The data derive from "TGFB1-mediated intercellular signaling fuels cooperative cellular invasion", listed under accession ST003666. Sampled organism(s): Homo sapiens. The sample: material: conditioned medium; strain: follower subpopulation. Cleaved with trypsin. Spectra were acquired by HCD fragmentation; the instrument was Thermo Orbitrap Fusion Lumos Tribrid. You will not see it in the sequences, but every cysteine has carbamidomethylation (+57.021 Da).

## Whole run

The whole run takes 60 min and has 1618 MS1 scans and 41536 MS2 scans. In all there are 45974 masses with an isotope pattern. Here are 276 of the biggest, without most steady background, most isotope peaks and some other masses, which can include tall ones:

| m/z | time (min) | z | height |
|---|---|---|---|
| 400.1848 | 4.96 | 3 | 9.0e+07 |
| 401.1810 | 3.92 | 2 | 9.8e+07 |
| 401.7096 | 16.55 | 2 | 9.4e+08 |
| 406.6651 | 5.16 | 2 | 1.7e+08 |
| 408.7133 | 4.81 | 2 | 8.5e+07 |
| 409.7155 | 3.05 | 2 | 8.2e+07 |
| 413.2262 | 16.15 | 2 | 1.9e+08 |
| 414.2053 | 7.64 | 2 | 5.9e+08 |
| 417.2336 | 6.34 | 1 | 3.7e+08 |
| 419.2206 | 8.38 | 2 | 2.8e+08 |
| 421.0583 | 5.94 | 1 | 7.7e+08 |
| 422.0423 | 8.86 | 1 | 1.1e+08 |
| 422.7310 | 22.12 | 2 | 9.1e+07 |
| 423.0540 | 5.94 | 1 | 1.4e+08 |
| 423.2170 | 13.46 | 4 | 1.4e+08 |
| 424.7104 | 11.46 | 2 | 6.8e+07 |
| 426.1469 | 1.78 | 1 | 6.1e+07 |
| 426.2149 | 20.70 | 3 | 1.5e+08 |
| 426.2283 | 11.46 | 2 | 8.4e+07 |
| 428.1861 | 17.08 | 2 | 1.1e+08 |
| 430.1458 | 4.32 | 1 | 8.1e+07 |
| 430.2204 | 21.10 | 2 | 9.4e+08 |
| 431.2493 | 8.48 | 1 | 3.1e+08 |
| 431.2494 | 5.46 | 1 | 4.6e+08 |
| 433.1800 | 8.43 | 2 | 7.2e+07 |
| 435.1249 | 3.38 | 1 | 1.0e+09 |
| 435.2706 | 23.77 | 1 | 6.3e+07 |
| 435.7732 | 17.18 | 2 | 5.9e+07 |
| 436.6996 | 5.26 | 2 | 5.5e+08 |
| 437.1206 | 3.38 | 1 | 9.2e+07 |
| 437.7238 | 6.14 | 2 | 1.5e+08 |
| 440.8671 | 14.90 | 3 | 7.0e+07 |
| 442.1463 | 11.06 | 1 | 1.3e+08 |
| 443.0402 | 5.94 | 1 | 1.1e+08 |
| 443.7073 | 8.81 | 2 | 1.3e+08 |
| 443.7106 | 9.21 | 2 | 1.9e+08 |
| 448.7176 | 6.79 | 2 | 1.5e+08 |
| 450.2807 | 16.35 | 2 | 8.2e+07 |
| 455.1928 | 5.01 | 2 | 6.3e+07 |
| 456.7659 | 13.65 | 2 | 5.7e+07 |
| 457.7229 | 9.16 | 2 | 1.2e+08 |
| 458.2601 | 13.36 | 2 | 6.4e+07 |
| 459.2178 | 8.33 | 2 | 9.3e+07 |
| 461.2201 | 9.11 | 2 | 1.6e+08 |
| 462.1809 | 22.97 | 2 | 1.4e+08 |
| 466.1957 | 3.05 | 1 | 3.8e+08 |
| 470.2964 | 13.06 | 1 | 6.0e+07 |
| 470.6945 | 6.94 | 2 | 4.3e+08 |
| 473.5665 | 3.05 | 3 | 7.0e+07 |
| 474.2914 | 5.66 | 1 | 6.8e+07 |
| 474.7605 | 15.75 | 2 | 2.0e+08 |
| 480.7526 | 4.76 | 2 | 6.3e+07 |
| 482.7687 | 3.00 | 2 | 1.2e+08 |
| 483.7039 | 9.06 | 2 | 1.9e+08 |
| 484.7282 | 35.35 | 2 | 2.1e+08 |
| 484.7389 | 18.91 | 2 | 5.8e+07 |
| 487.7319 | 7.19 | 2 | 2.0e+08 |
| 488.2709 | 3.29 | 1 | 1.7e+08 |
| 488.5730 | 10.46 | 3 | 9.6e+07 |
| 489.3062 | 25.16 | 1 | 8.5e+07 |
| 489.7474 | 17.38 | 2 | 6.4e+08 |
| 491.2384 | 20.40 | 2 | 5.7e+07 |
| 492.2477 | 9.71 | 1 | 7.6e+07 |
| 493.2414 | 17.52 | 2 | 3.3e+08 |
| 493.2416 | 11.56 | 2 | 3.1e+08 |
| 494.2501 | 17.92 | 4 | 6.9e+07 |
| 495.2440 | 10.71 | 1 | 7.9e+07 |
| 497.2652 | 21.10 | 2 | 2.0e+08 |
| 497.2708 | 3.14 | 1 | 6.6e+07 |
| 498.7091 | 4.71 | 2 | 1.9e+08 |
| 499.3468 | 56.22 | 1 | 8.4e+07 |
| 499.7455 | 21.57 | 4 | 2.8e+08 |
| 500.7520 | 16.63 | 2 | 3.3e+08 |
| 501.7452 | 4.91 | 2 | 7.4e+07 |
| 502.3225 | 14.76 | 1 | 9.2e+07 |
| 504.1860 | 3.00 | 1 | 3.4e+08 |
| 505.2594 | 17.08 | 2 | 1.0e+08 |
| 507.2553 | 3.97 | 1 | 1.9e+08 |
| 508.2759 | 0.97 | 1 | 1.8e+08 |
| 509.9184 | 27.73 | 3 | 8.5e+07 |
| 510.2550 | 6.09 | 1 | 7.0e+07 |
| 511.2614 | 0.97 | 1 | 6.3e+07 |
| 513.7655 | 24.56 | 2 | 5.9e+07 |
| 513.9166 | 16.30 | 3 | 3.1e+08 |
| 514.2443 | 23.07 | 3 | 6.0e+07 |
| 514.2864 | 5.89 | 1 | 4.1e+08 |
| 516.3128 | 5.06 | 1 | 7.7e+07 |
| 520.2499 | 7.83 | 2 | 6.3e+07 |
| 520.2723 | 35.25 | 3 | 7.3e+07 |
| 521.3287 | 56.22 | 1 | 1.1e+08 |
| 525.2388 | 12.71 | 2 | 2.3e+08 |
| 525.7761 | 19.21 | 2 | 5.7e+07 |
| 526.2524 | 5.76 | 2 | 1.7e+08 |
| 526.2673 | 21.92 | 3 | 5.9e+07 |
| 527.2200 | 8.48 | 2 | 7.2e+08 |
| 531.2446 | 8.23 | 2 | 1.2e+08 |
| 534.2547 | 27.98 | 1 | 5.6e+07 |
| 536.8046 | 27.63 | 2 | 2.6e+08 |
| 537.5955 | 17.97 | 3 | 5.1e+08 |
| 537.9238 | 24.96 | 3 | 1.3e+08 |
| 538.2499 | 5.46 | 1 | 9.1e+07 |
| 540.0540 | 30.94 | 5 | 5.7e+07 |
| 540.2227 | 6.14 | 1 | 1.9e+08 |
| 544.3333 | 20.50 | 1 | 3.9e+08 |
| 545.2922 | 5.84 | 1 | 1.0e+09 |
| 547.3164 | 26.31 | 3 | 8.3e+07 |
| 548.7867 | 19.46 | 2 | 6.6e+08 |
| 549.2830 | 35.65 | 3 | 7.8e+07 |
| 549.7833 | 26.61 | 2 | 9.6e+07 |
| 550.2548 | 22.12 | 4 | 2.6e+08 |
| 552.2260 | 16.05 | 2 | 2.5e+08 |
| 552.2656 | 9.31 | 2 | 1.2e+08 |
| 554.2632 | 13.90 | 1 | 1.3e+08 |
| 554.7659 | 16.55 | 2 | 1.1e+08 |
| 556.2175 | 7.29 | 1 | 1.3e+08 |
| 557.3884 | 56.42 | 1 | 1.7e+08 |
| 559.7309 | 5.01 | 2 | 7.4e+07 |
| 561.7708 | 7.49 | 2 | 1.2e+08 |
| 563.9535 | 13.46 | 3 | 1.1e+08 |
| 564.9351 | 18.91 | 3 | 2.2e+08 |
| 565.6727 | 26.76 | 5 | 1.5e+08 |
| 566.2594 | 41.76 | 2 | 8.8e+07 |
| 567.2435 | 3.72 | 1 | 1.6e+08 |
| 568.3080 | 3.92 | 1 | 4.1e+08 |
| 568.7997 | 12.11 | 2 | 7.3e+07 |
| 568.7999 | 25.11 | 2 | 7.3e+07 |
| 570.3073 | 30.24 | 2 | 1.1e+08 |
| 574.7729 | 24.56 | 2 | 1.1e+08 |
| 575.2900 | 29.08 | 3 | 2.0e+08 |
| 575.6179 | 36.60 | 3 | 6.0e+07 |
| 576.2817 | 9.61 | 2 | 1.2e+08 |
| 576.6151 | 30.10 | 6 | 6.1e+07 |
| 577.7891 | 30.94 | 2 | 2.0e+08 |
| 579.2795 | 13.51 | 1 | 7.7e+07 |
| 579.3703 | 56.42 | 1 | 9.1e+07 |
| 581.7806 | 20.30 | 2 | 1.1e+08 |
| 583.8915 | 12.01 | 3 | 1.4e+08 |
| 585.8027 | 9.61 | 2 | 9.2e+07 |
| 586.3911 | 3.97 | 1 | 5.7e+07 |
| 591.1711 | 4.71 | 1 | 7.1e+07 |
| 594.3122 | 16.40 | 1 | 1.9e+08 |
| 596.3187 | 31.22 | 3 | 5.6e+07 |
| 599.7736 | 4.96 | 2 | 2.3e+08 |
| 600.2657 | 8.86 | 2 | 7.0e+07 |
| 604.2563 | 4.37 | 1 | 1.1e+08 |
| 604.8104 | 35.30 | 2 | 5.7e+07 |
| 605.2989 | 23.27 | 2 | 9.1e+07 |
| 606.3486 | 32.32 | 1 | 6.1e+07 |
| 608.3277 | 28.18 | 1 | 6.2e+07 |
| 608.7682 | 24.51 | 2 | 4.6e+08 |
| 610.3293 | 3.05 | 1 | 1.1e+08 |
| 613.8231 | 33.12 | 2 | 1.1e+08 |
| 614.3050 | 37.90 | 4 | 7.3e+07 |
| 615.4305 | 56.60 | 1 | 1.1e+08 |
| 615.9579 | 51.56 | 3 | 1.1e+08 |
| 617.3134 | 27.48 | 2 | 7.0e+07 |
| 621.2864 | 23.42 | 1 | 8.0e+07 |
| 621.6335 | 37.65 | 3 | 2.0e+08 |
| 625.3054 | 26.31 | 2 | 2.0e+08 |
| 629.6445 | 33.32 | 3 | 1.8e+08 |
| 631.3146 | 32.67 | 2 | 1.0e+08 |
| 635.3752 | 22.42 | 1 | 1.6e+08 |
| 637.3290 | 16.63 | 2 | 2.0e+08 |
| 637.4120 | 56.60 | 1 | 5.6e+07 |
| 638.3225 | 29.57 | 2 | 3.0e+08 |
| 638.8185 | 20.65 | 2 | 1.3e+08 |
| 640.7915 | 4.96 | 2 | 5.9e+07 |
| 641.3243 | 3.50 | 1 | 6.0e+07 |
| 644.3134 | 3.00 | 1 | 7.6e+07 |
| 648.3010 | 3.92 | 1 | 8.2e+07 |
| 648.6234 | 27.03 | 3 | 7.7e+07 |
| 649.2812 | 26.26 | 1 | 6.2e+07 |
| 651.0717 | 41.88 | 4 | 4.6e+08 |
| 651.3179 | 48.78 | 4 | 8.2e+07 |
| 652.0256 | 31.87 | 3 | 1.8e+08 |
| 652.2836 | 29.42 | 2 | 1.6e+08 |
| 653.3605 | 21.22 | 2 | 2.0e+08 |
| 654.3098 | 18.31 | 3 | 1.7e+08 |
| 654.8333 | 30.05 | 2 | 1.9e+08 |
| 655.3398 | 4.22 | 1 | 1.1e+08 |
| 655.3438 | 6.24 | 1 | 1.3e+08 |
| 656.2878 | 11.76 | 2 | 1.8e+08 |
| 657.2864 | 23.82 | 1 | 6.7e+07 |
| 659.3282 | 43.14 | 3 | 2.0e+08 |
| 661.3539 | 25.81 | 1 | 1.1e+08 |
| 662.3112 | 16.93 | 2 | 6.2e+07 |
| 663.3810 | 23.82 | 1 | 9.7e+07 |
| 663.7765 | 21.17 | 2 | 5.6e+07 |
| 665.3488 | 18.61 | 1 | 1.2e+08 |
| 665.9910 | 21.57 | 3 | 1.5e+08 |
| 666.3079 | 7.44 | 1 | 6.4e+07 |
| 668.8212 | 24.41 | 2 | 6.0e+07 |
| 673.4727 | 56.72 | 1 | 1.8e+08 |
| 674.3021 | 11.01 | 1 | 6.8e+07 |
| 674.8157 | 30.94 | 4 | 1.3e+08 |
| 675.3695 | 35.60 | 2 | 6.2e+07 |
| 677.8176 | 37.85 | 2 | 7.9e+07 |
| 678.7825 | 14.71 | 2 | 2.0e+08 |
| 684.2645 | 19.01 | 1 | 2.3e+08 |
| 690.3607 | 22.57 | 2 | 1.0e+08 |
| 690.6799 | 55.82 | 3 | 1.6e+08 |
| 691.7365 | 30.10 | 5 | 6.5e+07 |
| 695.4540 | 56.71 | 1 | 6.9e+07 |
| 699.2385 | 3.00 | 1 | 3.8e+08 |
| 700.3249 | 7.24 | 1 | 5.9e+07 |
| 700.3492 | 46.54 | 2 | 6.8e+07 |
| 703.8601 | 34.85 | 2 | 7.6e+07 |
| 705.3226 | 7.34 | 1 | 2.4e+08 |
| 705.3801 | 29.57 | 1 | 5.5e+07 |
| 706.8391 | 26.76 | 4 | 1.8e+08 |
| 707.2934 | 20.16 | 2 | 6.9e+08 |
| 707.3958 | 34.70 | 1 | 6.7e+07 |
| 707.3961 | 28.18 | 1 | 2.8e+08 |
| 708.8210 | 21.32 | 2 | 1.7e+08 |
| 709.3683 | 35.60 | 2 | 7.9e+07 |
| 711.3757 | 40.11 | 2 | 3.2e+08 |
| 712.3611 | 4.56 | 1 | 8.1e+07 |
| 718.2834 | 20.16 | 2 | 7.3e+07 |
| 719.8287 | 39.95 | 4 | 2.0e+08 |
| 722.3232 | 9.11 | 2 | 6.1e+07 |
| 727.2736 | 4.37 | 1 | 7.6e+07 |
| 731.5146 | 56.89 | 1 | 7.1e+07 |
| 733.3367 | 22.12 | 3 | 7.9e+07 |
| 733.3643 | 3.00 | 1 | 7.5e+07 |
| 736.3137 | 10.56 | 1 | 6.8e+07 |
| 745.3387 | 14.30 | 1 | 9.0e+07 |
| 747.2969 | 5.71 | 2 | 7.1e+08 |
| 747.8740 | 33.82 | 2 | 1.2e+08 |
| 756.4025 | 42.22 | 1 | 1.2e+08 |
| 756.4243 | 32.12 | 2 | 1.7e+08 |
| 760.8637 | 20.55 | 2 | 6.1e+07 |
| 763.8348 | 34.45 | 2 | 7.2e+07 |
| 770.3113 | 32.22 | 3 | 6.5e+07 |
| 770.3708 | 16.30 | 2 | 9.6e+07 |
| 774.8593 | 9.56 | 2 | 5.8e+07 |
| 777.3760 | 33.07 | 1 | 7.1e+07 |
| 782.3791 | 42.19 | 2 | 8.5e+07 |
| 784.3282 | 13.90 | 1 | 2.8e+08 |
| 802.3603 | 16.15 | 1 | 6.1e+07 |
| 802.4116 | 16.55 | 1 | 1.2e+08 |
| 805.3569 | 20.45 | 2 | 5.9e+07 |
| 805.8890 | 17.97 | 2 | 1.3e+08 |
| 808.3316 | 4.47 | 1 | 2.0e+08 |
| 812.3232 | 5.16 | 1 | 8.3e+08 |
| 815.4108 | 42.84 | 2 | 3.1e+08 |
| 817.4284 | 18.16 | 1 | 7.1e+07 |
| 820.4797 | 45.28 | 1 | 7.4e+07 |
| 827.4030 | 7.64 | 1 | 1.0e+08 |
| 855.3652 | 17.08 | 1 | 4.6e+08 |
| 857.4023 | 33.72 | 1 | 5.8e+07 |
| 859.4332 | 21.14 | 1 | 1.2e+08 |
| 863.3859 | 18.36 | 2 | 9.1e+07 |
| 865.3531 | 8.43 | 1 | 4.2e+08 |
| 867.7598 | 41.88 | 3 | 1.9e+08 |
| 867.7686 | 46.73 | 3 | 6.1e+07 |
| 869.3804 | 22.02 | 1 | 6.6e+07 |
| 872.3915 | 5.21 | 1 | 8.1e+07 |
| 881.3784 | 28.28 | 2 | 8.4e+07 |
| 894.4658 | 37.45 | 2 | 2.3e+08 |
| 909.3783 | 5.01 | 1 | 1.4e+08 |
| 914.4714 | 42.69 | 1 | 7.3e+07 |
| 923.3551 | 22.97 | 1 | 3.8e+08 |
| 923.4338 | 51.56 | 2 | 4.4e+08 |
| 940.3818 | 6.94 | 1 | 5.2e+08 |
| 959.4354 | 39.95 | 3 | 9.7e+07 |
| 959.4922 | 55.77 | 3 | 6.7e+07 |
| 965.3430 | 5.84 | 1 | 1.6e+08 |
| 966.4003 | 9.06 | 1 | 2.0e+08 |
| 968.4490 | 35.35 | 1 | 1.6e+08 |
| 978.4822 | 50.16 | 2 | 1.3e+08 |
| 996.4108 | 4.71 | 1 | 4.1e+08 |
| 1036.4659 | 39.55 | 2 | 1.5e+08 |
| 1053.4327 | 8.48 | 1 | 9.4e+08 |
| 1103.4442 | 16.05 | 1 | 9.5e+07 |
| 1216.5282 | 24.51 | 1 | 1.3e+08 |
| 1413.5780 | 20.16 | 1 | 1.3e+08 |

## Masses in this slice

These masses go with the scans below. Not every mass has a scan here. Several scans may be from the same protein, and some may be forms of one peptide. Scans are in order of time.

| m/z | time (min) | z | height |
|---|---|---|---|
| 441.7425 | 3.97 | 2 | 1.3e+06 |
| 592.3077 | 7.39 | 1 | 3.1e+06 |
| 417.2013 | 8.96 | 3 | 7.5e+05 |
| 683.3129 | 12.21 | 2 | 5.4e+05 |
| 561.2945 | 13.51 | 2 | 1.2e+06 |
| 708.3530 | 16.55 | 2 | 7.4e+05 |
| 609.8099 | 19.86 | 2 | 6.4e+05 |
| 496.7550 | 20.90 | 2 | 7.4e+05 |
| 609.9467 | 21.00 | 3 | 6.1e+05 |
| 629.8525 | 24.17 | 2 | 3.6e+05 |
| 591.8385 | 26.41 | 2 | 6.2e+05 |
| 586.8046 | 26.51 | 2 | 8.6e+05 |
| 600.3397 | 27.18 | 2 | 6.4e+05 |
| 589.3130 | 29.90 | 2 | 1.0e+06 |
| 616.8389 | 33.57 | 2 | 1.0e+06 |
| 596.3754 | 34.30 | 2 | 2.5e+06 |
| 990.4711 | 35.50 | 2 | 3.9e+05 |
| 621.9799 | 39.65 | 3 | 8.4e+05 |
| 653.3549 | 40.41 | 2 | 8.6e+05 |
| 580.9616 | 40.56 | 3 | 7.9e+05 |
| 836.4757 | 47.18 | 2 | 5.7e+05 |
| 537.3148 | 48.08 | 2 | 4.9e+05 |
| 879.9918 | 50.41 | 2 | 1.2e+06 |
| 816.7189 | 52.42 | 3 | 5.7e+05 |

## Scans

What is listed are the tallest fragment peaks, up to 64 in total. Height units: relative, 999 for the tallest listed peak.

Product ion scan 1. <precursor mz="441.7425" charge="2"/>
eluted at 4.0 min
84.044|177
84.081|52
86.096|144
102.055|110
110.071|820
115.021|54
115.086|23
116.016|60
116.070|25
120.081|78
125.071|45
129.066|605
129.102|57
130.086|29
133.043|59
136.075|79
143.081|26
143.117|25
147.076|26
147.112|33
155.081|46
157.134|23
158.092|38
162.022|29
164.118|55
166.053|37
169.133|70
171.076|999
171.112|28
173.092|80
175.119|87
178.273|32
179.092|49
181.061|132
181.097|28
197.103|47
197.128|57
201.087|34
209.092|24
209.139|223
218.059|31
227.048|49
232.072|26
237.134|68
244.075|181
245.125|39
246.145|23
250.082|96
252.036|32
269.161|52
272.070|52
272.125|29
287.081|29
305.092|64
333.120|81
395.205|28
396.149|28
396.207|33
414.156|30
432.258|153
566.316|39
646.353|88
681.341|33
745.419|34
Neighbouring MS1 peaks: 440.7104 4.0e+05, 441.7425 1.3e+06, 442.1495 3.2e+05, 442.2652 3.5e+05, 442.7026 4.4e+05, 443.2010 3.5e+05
Interpreted peaks:
110.07	H immonium
209.14	a2
432.26	y4
86.10	L/I immonium
646.35	y6
175.12	y1
237.13	b2
245.13	y2-17
158.09	y1-17
745.42	y7
272.13	internal VDG
Proposed sequence: HVVDGISR
Posterior probability: 95%
Could also be: nothing close
Protein: Receptor-type tyrosine-protein phosphatase F (PTPRF, P10586)

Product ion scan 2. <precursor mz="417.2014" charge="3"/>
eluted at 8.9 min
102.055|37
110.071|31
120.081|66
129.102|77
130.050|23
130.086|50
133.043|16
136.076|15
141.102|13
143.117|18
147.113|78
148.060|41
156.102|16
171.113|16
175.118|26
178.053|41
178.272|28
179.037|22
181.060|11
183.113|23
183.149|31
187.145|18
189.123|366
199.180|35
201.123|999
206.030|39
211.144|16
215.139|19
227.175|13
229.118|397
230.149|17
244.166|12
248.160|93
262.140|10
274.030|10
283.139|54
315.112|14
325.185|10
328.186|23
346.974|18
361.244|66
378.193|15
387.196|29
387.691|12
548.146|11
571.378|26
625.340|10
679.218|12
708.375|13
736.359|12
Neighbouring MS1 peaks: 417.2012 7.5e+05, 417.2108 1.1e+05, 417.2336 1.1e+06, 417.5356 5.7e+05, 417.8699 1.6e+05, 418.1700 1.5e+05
Interpreted peaks:
248.16	y2
147.11	y1
129.10	y1-18
361.24	y3
130.09	y1-17
102.06	a1
571.38	y5
230.15	y2-18
133.04	C(cam) immonium
679.22	b5
548.15	b4-17
Proposed sequence: EQM(+15.99)CNPIITK
Posterior probability: 70%
Could also be: nothing close
Protein: Heat shock 70 kDa protein 1-like (HSPA1L, P34931), if the peptide is right

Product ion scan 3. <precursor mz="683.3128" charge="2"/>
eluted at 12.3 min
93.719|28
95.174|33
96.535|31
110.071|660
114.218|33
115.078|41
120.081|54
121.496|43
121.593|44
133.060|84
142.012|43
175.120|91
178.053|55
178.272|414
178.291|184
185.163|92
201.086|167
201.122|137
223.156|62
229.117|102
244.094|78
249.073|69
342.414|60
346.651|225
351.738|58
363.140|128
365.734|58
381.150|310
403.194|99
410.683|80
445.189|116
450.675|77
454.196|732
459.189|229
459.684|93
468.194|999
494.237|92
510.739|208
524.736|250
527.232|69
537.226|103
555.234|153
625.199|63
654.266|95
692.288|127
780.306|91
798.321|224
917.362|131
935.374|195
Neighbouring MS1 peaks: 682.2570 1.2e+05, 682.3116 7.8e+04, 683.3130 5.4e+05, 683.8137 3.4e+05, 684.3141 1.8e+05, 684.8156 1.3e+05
Interpreted peaks: no ion series assigned
Proposed sequence: no reliable match

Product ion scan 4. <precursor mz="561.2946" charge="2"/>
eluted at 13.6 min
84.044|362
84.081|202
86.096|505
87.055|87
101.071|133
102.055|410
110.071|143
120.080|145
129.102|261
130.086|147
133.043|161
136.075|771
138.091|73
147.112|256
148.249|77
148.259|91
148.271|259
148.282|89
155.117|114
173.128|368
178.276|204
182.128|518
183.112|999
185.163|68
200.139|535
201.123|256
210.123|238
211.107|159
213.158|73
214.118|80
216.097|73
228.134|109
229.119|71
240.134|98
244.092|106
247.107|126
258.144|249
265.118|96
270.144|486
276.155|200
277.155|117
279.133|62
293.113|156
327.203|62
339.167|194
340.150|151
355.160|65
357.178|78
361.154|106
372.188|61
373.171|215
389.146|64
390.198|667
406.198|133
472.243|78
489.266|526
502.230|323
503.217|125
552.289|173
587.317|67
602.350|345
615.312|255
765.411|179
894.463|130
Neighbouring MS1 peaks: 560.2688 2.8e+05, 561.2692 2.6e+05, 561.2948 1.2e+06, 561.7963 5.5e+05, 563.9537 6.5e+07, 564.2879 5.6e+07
Interpreted peaks:
136.08	Y immonium
390.20	y3
200.14	a2
489.27	y4
86.10	L/I immonium
102.06	E immonium
84.04	E-18 immonium
602.35	y5
502.23	b4-18
129.10	y1-18
201.12	internal VE-28
147.11	y1
615.31	b5-18
258.14	y2-18
210.12	b2-18
373.17	y3-17
84.08	K-17 immonium
276.16	y2
339.17	b3-18
765.41	y6
552.29	p-18^2+
211.11	b2-17
293.11	internal EY
340.15	b3-17
130.09	y1-17
101.07	a1
406.20	internal EYL
894.46	y7
503.22	b4-17
277.16	internal YL
228.13	b2
244.09	internal NE
265.12	internal EY-28
87.06	N immonium
214.12	internal VN
472.24	y4-17
357.18	b3
213.16	internal LV
216.10	internal NE-28
229.12	internal VE
185.16	internal LV-28
327.20	internal LVN
372.19	y3-18
Proposed sequence: QVEYLVNEK
Posterior probability: 99%
Could also be: nothing close
Protein: Aspartate aminotransferase, cytoplasmic (GOT1, P17174)

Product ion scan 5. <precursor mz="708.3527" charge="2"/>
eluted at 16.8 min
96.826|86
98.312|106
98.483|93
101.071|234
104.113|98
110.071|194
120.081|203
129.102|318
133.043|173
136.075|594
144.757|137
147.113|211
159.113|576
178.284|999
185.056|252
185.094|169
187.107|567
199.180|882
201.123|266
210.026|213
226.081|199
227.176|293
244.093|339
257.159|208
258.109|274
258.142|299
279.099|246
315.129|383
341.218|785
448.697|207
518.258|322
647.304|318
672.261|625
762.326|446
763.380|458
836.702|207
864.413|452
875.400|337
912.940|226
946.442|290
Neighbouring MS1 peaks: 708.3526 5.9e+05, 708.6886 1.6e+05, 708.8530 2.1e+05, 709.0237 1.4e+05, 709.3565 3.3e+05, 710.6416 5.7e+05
Interpreted peaks:
199.18	a2
341.22	b3
762.33	y7
315.13	internal NEA
244.09	internal GDA
875.40	y8
518.26	y5
129.10	y1-18
647.30	y6
258.14	y2-17
227.18	b2
946.44	y9
101.07	Q immonium
147.11	y1
257.16	y2-18
Proposed sequence: LINEALDEGDAQK
Posterior probability: 99%
Could also be: nothing close
Protein: Ras GTPase-activating-like protein IQGAP1 (IQGAP1, P46940)

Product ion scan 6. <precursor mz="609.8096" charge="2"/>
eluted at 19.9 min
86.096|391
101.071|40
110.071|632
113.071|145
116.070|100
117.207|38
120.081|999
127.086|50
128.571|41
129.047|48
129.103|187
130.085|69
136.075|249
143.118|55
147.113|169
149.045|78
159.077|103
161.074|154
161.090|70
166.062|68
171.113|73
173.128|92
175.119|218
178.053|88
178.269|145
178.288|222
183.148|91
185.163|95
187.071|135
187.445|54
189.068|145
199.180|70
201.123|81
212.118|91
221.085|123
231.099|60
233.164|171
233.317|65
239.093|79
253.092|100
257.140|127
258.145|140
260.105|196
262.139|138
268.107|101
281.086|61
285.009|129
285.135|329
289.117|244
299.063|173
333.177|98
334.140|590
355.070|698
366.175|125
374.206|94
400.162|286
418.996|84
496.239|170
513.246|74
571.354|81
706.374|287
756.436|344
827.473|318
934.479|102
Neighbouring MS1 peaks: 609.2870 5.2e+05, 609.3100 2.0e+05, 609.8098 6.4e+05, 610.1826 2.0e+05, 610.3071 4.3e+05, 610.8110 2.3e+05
Interpreted peaks:
120.08	F immonium
110.07	H immonium
86.10	L/I immonium
285.14	b2
706.37	y6
400.16	b3
136.08	Y immonium
129.10	y1-18
496.24	y4
147.11	y1
262.14	y2
257.14	a2
366.18	internal HDI
934.48	y8
333.18	y3
374.21	internal PIY
513.25	b4
130.09	y1-17
Proposed sequence: FHDIPIYADK
Posterior probability: 99%
Could also be: nothing close
Protein: Inorganic pyrophosphatase (PPA1, Q15181)

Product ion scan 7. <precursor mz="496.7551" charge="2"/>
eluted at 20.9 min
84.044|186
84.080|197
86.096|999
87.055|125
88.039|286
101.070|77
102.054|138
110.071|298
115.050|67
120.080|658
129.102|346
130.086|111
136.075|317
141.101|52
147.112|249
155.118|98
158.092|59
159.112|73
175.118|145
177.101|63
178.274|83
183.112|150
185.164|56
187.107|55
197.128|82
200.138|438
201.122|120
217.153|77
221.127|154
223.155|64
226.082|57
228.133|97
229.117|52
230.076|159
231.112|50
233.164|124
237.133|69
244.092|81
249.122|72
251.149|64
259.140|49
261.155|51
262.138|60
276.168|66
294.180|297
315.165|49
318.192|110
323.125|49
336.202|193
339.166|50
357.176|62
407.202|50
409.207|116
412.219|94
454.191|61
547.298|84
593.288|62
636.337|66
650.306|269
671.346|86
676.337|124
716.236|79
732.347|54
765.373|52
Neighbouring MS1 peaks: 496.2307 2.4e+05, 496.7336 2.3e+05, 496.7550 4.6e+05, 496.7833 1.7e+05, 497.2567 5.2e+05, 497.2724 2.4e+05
Interpreted peaks:
86.10	L/I immonium
120.08	F immonium
200.14	a2
129.10	y1-18
294.18	y2
88.04	D immonium
147.11	y1
84.08	K-17 immonium
84.04	E-18 immonium
102.05	E immonium
87.06	a1
409.21	y3
130.09	y1-17
228.13	b2
636.34	y5
276.17	y2-18
357.18	b3
454.19	b4-17
765.37	y6
339.17	b3-18
Proposed sequence: NLENIDFK
Posterior probability: 95%
Could also be: nothing close
Protein: Adenylosuccinate lyase (ADSL, P30566)

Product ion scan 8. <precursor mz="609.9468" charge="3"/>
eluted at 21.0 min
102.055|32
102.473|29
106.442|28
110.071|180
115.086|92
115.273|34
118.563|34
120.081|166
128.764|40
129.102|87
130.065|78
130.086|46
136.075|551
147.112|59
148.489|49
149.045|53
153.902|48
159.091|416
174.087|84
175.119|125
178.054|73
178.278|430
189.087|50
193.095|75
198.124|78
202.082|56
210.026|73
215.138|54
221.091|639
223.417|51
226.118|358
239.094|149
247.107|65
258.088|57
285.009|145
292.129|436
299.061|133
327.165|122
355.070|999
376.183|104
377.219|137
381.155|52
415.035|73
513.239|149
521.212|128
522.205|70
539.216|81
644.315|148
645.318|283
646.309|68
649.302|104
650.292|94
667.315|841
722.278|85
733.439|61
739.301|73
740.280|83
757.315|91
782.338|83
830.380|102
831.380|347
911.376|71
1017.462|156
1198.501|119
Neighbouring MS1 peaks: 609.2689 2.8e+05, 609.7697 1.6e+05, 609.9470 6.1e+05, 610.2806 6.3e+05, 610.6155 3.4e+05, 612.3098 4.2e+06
Interpreted peaks:
667.32	y6
221.09	b2
136.08	Y immonium
292.13	b3
159.09	W immonium
226.12	internal PQ
110.07	H immonium
513.24	y4
327.17	internal PQT
1198.50	y10
376.18	y3
649.30	y6-18
650.29	y6-17
757.32	internal PQTWED
129.10	y1-18
782.34	y7
198.12	internal PQ-28
193.10	a2
911.38	y8
147.11	y1
130.09	y1-17
102.06	E immonium
Proposed sequence: YGAIPQTWEDPGHNDK
Posterior probability: 99%
Could also be: nothing close
Protein: Inorganic pyrophosphatase (PPA1, Q15181)

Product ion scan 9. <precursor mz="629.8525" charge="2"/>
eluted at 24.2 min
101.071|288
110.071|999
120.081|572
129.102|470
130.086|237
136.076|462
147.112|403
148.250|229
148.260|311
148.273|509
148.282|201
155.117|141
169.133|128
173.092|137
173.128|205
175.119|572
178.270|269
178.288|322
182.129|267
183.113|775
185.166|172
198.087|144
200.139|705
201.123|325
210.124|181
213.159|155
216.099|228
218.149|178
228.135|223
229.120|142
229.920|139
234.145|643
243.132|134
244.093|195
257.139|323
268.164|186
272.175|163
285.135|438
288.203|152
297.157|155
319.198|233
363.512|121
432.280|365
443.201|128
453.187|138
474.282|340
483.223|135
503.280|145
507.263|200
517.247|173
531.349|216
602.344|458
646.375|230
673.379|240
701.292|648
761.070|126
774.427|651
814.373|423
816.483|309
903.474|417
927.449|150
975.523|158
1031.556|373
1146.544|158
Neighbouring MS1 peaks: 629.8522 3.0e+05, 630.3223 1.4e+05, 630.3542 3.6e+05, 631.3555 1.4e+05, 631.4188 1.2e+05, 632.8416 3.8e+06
Interpreted peaks:
200.14	a2
129.10	y1-18
147.11	y1
432.28	y4
201.12	y2-17
816.48	y8
101.07	a1
130.09	y1-17
319.20	y3
646.38	y6
228.14	b2
531.35	y5
210.12	b2-18
218.15	y2
297.16	b3-18
483.22	b5-17
Proposed sequence: QVSQGLDVLTAK
Posterior probability: 99%
Could also be: nothing close
Protein: Vinculin (VCL, P18206)

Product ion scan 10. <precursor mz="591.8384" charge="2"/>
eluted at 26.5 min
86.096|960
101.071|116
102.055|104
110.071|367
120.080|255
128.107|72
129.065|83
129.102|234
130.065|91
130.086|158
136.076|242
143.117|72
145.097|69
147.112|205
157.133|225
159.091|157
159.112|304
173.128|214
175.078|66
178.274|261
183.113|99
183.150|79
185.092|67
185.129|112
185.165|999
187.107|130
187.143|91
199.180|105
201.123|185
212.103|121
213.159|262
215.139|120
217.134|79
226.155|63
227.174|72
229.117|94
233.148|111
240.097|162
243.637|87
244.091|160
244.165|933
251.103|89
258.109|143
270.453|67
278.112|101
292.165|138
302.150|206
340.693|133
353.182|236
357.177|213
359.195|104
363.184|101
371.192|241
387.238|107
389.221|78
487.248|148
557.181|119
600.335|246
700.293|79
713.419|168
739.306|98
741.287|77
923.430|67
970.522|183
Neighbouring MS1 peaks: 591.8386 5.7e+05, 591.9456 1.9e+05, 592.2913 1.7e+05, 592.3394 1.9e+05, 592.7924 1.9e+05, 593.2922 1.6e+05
Interpreted peaks:
185.17	a2
86.10	L/I immonium
244.17	y2
213.16	b2
600.34	y5
371.19	internal EQL
353.18	internal EQL-18
129.10	y1-18
357.18	internal VEQ
147.11	y1
970.52	y8
713.42	y6
130.09	y1-17
487.25	y4
101.07	Q immonium
102.06	E immonium
359.20	y3
226.16	y2-18
Proposed sequence: LVEQLLQDPK
Posterior probability: 99%
Could also be: nothing close
Protein: Histidine--tRNA ligase, cytoplasmic (HARS1, P12081)

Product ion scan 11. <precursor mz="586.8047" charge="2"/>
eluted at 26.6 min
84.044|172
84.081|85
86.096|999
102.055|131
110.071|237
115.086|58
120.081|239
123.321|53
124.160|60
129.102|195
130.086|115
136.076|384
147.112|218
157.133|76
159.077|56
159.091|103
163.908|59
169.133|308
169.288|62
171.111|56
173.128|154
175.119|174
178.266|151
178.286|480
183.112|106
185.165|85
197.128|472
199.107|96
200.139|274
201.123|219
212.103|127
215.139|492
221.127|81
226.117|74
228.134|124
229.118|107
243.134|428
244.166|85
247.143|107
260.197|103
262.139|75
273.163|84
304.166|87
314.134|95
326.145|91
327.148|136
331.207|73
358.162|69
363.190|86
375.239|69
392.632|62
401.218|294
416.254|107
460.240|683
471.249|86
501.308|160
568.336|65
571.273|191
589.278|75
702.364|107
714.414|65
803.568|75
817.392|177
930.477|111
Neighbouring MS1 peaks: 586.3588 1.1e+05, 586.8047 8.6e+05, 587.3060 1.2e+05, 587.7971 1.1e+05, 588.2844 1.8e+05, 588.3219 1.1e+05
Interpreted peaks:
86.10	L/I immonium
460.24	y4
215.14	a2
243.13	b2
147.11	y1
129.10	y1-18
571.27	y5-18
817.39	y7
84.04	E-18 immonium
102.06	E immonium
130.09	y1-17
930.48	y8
702.36	y6
314.13	internal PTD
471.25	b4
363.19	y3
84.08	K-17 immonium
589.28	y5
262.14	y2
358.16	internal EID
Proposed sequence: IEIDIEPTDK
Posterior probability: 99%
Could also be: nothing close
Protein: Ubiquitin-like protein NEDD8 (NEDD8, Q15843)

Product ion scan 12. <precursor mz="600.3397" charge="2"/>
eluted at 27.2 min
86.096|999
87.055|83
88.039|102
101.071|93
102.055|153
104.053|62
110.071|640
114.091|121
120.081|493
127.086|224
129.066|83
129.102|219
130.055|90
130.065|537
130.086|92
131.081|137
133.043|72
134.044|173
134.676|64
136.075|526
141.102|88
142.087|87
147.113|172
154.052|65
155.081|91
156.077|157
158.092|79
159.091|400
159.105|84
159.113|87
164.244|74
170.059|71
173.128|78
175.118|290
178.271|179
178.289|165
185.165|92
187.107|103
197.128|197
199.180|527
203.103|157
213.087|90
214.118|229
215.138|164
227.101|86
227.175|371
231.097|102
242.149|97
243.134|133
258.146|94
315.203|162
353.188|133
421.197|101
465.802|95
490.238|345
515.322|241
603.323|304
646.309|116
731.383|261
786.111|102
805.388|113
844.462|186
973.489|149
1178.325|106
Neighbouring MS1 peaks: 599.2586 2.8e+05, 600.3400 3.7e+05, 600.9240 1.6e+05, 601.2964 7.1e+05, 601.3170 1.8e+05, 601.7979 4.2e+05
Interpreted peaks:
86.10	L/I immonium
199.18	a2
227.18	b2
490.24	y4
603.32	y5
175.12	y1
731.38	y6
844.46	y7
102.06	E immonium
973.49	y8
101.07	Q immonium
87.06	N immonium
158.09	y1-17
Proposed sequence: LLELQISNNR
Posterior probability: 99%
Could also be: nothing close
Protein: Ribonuclease inhibitor (RNH1, P13489)

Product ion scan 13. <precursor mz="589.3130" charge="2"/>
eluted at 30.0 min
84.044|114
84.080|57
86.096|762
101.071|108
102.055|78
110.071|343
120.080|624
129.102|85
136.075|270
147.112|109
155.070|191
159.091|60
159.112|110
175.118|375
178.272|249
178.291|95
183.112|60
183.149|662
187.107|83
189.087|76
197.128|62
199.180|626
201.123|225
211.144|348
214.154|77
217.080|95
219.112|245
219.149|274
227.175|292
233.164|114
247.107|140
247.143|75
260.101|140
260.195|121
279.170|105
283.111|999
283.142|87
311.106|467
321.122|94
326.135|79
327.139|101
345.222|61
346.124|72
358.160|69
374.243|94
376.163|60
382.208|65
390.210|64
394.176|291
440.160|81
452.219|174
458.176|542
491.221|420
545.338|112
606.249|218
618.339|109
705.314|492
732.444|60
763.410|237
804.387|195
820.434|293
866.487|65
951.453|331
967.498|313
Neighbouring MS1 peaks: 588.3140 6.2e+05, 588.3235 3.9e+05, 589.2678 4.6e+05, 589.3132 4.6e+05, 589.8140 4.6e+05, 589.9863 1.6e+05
Interpreted peaks:
86.10	L/I immonium
199.18	a2
120.08	F immonium
705.31	y6
491.22	y4
175.12	y1
951.45	y8
227.18	b2
606.25	y5
804.39	y7
374.24	b3
Proposed sequence: LIFVVDSNDR
Posterior probability: 99%
Could also be: nothing close
Protein: ADP-ribosylation factor 1 (ARF1, P84077) (or a close relative)

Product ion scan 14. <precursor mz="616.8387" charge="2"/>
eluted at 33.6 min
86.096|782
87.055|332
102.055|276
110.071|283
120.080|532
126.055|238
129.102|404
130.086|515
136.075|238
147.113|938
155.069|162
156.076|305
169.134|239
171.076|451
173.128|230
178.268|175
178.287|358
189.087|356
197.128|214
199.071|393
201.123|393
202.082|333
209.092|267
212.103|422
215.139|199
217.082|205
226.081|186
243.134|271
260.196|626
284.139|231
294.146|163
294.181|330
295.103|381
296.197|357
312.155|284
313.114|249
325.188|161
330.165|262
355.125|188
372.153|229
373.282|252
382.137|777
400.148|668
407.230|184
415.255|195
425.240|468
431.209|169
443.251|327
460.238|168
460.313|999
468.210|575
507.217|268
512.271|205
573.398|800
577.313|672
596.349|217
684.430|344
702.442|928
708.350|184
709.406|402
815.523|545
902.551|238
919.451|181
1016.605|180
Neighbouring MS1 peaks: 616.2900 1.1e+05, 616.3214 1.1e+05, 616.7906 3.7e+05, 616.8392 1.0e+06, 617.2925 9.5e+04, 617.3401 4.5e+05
Interpreted peaks:
460.31	y4
147.11	y1
702.44	y6
573.40	y5
86.10	L/I immonium
400.15	b4-18
260.20	y2
815.52	y7
130.09	y1-17
129.10	y1-18
201.12	internal SL
199.07	b2-18
189.09	a2
684.43	y6-18
202.08	internal SN
87.06	N immonium
443.25	internal SLEI
312.16	internal SLE-18
102.06	a1
243.13	internal LE
330.17	internal SLE
373.28	y3
313.11	b3-18
902.55	y8
173.13	internal SL-28
217.08	b2
215.14	internal LE-28
1016.61	y9
Proposed sequence: ESNSLEISLIK
Posterior probability: 99%
Could also be: nothing close
Protein: NudC domain-containing protein 1 (NUDCD1, Q96RS6)

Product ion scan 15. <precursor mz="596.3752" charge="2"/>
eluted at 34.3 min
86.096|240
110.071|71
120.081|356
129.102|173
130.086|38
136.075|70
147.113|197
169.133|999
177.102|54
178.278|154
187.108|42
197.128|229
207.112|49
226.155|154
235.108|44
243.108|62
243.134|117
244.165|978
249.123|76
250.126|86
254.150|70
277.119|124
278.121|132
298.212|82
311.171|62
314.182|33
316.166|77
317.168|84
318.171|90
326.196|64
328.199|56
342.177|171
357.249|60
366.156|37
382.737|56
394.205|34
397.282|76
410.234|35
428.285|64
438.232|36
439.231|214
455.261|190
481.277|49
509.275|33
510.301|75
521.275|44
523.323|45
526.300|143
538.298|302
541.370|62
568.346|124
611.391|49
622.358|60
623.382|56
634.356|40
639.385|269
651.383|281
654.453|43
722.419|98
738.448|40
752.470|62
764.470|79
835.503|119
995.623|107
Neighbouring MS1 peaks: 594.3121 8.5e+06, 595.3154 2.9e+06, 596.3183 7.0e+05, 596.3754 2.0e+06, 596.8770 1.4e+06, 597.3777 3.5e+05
Interpreted peaks:
169.13	a2
244.17	y2
86.10	L/I immonium
197.13	b2
147.11	y1
129.10	y1-18
226.16	y2-18
835.50	b8
995.62	y9
357.25	y3
523.32	b10^2+
130.09	y1-17
509.28	internal PKGPE
Proposed sequence: VPKGPEVKLPK
Posterior probability: 90%
Could also be: nothing close
Protein: Periaxin (PRX, Q9BXM0)

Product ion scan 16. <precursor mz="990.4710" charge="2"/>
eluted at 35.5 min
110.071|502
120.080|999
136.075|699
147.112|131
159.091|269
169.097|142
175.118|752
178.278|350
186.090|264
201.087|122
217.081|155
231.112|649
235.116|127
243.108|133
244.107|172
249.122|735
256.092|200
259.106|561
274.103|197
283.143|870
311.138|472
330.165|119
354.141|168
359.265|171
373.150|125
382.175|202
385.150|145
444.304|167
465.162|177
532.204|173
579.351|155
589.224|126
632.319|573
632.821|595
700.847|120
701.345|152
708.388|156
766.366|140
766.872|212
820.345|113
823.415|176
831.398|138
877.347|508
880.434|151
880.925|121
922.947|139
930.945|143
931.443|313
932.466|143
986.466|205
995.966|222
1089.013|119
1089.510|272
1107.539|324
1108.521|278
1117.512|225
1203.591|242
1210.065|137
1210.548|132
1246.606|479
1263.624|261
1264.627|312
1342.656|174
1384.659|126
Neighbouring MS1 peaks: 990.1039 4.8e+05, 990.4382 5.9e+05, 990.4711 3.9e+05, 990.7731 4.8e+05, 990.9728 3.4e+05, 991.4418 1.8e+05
Interpreted peaks:
120.08	F immonium
283.14	a2
136.08	Y immonium
311.14	b2
382.18	b3
465.16	internal YDEG
823.42	y7
359.27	y3
708.39	y6
579.35	y5
243.11	internal QGG
147.11	y1
Proposed sequence: FYAEQGGQIYDEGYLVK
Posterior probability: 95%
Could also be: nothing close
Protein: Alanine--tRNA ligase, cytoplasmic (AARS1, P49588)

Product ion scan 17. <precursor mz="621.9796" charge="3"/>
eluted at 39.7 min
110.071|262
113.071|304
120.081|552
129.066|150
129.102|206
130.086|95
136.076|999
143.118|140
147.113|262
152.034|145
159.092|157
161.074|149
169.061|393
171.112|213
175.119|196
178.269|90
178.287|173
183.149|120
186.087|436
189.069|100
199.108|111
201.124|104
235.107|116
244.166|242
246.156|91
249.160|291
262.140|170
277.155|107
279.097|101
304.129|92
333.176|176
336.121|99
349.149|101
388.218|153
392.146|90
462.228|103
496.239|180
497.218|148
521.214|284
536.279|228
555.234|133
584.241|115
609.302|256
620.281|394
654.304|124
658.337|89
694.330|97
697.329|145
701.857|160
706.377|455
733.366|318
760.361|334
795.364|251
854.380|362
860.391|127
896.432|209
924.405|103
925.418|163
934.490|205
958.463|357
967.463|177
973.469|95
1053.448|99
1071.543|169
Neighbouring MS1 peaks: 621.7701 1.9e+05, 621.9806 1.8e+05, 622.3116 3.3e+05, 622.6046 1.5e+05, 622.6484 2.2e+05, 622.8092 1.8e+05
Against scan 6, the neutral mass is about 645.31 Da heavier. Shared peaks include that scan's y1, y2, y3, y4, y6 and y8.
Interpreted peaks:
136.08	Y immonium
120.08	F immonium
706.38	y6
186.09	b2
169.06	b2-17
110.07	H immonium
147.11	y1
536.28	y9^2+
129.10	y1-18
934.49	y8
496.24	y4
333.18	y3
262.14	y2
1071.54	y9
701.86	y12^2+
349.15	b3
130.09	y1-17
658.34	y11^2+
Proposed sequence: GQYISPFHDIPIYADK
Posterior probability: 99%
Could also be: nothing close
Protein: Inorganic pyrophosphatase (PPA1, Q15181)

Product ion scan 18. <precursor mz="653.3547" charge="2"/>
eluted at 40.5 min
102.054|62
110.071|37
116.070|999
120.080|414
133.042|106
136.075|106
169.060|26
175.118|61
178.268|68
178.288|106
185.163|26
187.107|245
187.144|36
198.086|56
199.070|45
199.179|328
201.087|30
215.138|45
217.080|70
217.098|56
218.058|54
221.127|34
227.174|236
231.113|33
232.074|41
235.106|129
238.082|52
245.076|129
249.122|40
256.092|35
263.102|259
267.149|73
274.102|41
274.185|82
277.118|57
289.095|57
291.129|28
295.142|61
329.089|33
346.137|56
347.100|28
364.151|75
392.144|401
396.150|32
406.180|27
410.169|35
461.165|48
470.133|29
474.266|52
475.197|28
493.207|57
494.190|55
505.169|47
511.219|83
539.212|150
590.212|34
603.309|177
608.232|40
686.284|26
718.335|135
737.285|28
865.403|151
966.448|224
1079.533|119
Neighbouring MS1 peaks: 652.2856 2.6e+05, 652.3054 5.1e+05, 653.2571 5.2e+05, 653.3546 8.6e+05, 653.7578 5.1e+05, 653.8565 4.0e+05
Interpreted peaks:
120.08	F immonium
392.14	internal FDE
199.18	a2
227.17	b2
966.45	y8
603.31	y5
865.40	y7
718.34	y6
1079.53	y9
274.19	y2
364.15	internal TFD
102.05	E immonium
175.12	y1
346.14	internal TFD-18
474.27	y4
Proposed sequence: LLLTFDEAEVR
Posterior probability: 99%
Could also be: nothing close
Protein: Vinculin (VCL, P18206)

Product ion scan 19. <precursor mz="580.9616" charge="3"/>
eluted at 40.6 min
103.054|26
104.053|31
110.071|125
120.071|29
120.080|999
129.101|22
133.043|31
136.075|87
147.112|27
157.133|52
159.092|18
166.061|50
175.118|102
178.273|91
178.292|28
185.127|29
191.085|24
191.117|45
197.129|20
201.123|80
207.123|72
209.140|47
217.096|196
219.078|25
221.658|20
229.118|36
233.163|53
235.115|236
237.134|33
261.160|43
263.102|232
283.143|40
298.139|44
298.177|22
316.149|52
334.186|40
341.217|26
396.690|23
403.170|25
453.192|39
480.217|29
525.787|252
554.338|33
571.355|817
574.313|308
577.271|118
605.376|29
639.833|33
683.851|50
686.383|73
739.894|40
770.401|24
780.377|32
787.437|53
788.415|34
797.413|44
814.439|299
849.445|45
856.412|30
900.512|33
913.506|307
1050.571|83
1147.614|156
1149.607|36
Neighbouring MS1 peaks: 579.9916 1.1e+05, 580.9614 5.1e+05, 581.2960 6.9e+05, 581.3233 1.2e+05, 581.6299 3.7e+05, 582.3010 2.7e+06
Interpreted peaks:
120.08	F immonium
571.36	y5
574.31	y10^2+
913.51	y8
814.44	y7
525.79	y9^2+
263.10	b2
1147.61	y10
110.07	H immonium
577.27	internal PHVQD
175.12	y1
1050.57	y9
201.12	internal LS
686.38	y6
316.15	internal DLS
209.14	internal HV-28
298.14	internal DLS-18
334.19	internal PHV
739.89	y13^2+
453.19	internal SMPH
229.12	internal DL
639.83	y11^2+
237.13	internal HV
104.05	M immonium
480.22	internal HVQD
219.08	internal SM
191.09	internal SM-28
298.18	internal PSL
Proposed sequence: FDLSMPHVQDPSLVR
Posterior probability: 99%
Could also be: nothing close
Protein: Receptor-type tyrosine-protein phosphatase F (PTPRF, P10586)

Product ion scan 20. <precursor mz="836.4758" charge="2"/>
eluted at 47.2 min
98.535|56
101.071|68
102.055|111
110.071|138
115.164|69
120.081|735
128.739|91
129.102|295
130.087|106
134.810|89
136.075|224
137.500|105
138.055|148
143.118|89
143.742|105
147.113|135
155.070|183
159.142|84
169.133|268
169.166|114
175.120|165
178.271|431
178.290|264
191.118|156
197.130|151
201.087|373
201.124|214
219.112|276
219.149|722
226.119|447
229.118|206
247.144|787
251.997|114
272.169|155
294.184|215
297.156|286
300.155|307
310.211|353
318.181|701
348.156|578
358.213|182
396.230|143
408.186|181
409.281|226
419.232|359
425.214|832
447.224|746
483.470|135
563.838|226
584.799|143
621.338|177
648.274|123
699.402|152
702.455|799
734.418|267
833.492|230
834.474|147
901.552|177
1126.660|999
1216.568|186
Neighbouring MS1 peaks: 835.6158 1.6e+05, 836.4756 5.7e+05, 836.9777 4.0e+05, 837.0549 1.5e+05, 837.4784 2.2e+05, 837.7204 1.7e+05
Interpreted peaks:
1126.66	y10
425.21	internal PQAQ
702.46	y6
247.14	b2
447.22	b4
120.08	F immonium
219.15	a2
318.18	b3
348.16	internal FAE
419.23	a4
310.21	internal PVL
300.16	internal AEV
129.10	y1-18
297.16	internal PQA
409.28	internal PVLV
563.84	y10^2+
294.18	y2
901.55	y8
621.34	internal PQAQPV
147.11	y1
102.06	E immonium
130.09	y1-17
101.07	Q immonium
Proposed sequence: VFAEVPQAQPVLVFK
Posterior probability: 99%
Could also be: nothing close
Protein: Aspartate aminotransferase, cytoplasmic (GOT1, P17174)

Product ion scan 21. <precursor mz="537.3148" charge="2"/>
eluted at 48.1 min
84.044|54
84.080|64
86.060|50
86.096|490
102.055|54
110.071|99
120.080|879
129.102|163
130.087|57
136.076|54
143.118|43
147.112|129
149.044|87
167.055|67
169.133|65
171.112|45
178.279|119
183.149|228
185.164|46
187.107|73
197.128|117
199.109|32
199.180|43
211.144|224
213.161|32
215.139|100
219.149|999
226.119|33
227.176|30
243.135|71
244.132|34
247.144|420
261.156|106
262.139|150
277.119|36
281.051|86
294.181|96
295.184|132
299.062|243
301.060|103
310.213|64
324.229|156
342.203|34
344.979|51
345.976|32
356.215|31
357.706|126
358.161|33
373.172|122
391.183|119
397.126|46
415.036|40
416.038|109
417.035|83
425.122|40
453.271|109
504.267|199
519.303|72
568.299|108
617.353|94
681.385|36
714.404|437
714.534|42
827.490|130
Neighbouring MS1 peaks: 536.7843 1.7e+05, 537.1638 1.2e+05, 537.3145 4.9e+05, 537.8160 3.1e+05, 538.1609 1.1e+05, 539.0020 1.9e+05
Interpreted peaks:
219.15	a2
120.08	F immonium
86.10	L/I immonium
714.40	y6
247.14	b2
183.15	internal LP-28
211.14	internal LP
504.27	y4
129.10	y1-18
324.23	internal LPL
262.14	y2
827.49	y7
147.11	y1
357.71	y6^2+
373.17	y3-18
391.18	y3
453.27	internal PLLE
568.30	internal PLLED
215.14	internal LE-28
617.35	y5
243.14	internal LE
84.08	K-17 immonium
310.21	internal VLP
130.09	y1-17
102.06	E immonium
84.04	E-18 immonium
185.16	internal VL-28
199.18	internal LL-28
244.13	y2-18
358.16	internal LED
213.16	internal VL
227.18	internal LL
Proposed sequence: FVLPLLEDK
Posterior probability: 99%
Could also be: nothing close
Protein: Twinfilin-1 (TWF1, Q12792)

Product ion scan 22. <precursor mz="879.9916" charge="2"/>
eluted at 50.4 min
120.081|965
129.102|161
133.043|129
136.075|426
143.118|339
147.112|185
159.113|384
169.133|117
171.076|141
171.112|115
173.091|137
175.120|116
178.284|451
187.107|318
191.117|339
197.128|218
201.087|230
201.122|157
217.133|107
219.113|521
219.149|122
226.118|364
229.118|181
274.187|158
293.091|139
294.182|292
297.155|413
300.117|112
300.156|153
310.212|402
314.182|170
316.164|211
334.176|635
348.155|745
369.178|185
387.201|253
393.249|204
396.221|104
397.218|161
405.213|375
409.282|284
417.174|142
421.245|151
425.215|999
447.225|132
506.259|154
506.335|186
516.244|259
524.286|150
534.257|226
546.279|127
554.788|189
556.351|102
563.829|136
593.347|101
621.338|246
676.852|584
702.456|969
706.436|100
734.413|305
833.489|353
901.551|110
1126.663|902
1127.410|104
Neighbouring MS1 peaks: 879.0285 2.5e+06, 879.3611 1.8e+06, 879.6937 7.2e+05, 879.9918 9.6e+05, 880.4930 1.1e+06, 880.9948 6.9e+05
Relative to scan 20, this peptide measures about 87.03 Da heavier. Recurring here: that scan's y1, y2, y6, y8, y10 and y10^2+. Moved by the same mass: that scan's b2 to 334.18 (b3 here), b3 to 405.21 (b4 here), b4 to 534.26 (b5 here).
Interpreted peaks:
425.22	internal PQAQ
702.46	y6
120.08	F immonium
1126.66	y10
348.16	internal FAE
334.18	b3
297.16	internal PQA
310.21	internal PVL
159.11	a2
405.21	b4
187.11	b2
294.18	y2
409.28	internal PVLV
516.24	b5-18
387.20	b4-18
621.34	internal PQAQPV
534.26	b5
316.16	b3-18
393.25	y3
506.34	y4
147.11	y1
129.10	y1-18
506.26	a5
300.16	internal AEV
563.83	y10^2+
447.23	internal VFAE
901.55	y8
396.22	internal VPQA
556.35	internal PVLVF
Proposed sequence: SVFAEVPQAQPVLVFK
Posterior probability: 99%
Could also be: nothing close
Protein: Aspartate aminotransferase, cytoplasmic (GOT1, P17174)

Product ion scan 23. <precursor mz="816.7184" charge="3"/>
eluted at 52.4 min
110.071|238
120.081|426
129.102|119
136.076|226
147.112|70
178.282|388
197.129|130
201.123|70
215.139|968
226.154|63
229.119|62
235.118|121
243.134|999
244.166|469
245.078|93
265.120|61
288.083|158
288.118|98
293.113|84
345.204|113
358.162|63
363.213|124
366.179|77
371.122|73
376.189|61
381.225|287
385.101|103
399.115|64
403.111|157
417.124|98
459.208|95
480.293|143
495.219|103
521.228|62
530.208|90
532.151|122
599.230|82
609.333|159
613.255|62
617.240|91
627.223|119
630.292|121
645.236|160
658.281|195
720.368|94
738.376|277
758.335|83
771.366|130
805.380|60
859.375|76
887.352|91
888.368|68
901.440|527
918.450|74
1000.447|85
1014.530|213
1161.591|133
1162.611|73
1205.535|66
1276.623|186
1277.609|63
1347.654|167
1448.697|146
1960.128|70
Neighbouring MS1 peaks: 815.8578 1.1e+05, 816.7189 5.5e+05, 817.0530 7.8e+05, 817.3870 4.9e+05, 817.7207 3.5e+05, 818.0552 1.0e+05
Interpreted peaks:
243.13	b2
215.14	a2
901.44	y7
244.17	y2
120.08	F immonium
381.23	y3
738.38	y6
110.07	H immonium
136.08	Y immonium
1014.53	y8
1276.62	y10
1347.65	y11
609.33	y5
288.08	internal DN(+0.98)G
403.11	internal DN(+0.98)GD
1448.70	y12
480.29	y4
1161.59	y9
363.21	y3-18
630.29	y10-17^2+
235.12	internal HP
129.10	y1-18
495.22	internal EEVH
417.12	internal N(+0.98)GDE
288.12	internal TAD
459.21	internal DELT
720.37	y6-18
245.08	internal DE
887.35	b8
1000.45	b9
293.11	internal YE
366.18	internal EVH
147.11	y1
201.12	internal ID-28
358.16	internal EID
226.15	y2-18
229.12	internal ID
521.23	internal YEEV
376.19	internal DFL
265.12	internal YE-28
Proposed sequence: IEIDN(+0.98)GDELTADFLYEEVHPK
Posterior probability: 90%
Could also be: nothing close
Protein: Twinfilin-1 (TWF1, Q12792)

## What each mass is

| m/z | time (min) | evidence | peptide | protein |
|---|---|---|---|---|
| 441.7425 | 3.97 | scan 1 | HVVDGISR | PTPRF |
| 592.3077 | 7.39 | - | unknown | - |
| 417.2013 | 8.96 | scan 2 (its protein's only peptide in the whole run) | EQM(+15.99)CNPIITK (uncertain) | HSPA1L, if the peptide is right (rests on one peptide) |
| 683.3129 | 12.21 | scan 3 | unknown | - |
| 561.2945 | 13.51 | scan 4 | QVEYLVNEK | GOT1 |
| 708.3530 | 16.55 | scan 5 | LINEALDEGDAQK | IQGAP1 |
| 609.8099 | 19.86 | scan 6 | FHDIPIYADK | PPA1 |
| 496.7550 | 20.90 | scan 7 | NLENIDFK | ADSL |
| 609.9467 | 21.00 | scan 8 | YGAIPQTWEDPGHNDK | PPA1 |
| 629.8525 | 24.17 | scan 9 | QVSQGLDVLTAK | VCL |
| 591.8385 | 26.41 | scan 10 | LVEQLLQDPK | HARS1 |
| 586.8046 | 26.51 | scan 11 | IEIDIEPTDK | NEDD8 |
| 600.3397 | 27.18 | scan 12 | LLELQISNNR | RNH1 |
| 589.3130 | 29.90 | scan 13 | LIFVVDSNDR | ARF1 (or a close relative) |
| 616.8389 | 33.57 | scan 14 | ESNSLEISLIK | NUDCD1 |
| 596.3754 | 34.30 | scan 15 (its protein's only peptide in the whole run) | VPKGPEVKLPK | PRX (rests on one peptide) |
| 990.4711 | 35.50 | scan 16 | FYAEQGGQIYDEGYLVK | AARS1 |
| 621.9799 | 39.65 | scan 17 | GQYISPFHDIPIYADK | PPA1 |
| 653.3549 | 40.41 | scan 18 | LLLTFDEAEVR | VCL |
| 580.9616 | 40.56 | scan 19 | FDLSMPHVQDPSLVR | PTPRF |
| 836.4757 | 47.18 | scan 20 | VFAEVPQAQPVLVFK | GOT1 |
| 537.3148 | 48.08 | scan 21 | FVLPLLEDK | TWF1 |
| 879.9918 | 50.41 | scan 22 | SVFAEVPQAQPVLVFK | GOT1 |
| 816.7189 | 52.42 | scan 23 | IEIDN(+0.98)GDELTADFLYEEVHPK | TWF1 |

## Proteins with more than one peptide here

- Scans 1 and 19: 2 peptides of Receptor-type tyrosine-protein phosphatase F (PTPRF, P10586). These scans cover residues 657-664 and 1116-1130 of its 1907 residues.
- Scans 4, 20 and 22: 3 peptides of Aspartate aminotransferase, cytoplasmic (GOT1, P17174). These scans cover residues 5-20 and 370-378 of its 413 residues.
- Scans 6, 8 and 17: 3 peptides of Inorganic pyrophosphatase (PPA1, Q15181). These scans cover residues 26-41 and 94-109 of its 289 residues.
- Scans 9 and 18: 2 peptides of Vinculin (VCL, P18206). These scans cover residues 122-132 and 355-366 of its 1134 residues.
- Scans 21 and 23: 2 peptides of Twinfilin-1 (TWF1, Q12792). These scans cover residues 56-64 and 295-315 of its 350 residues.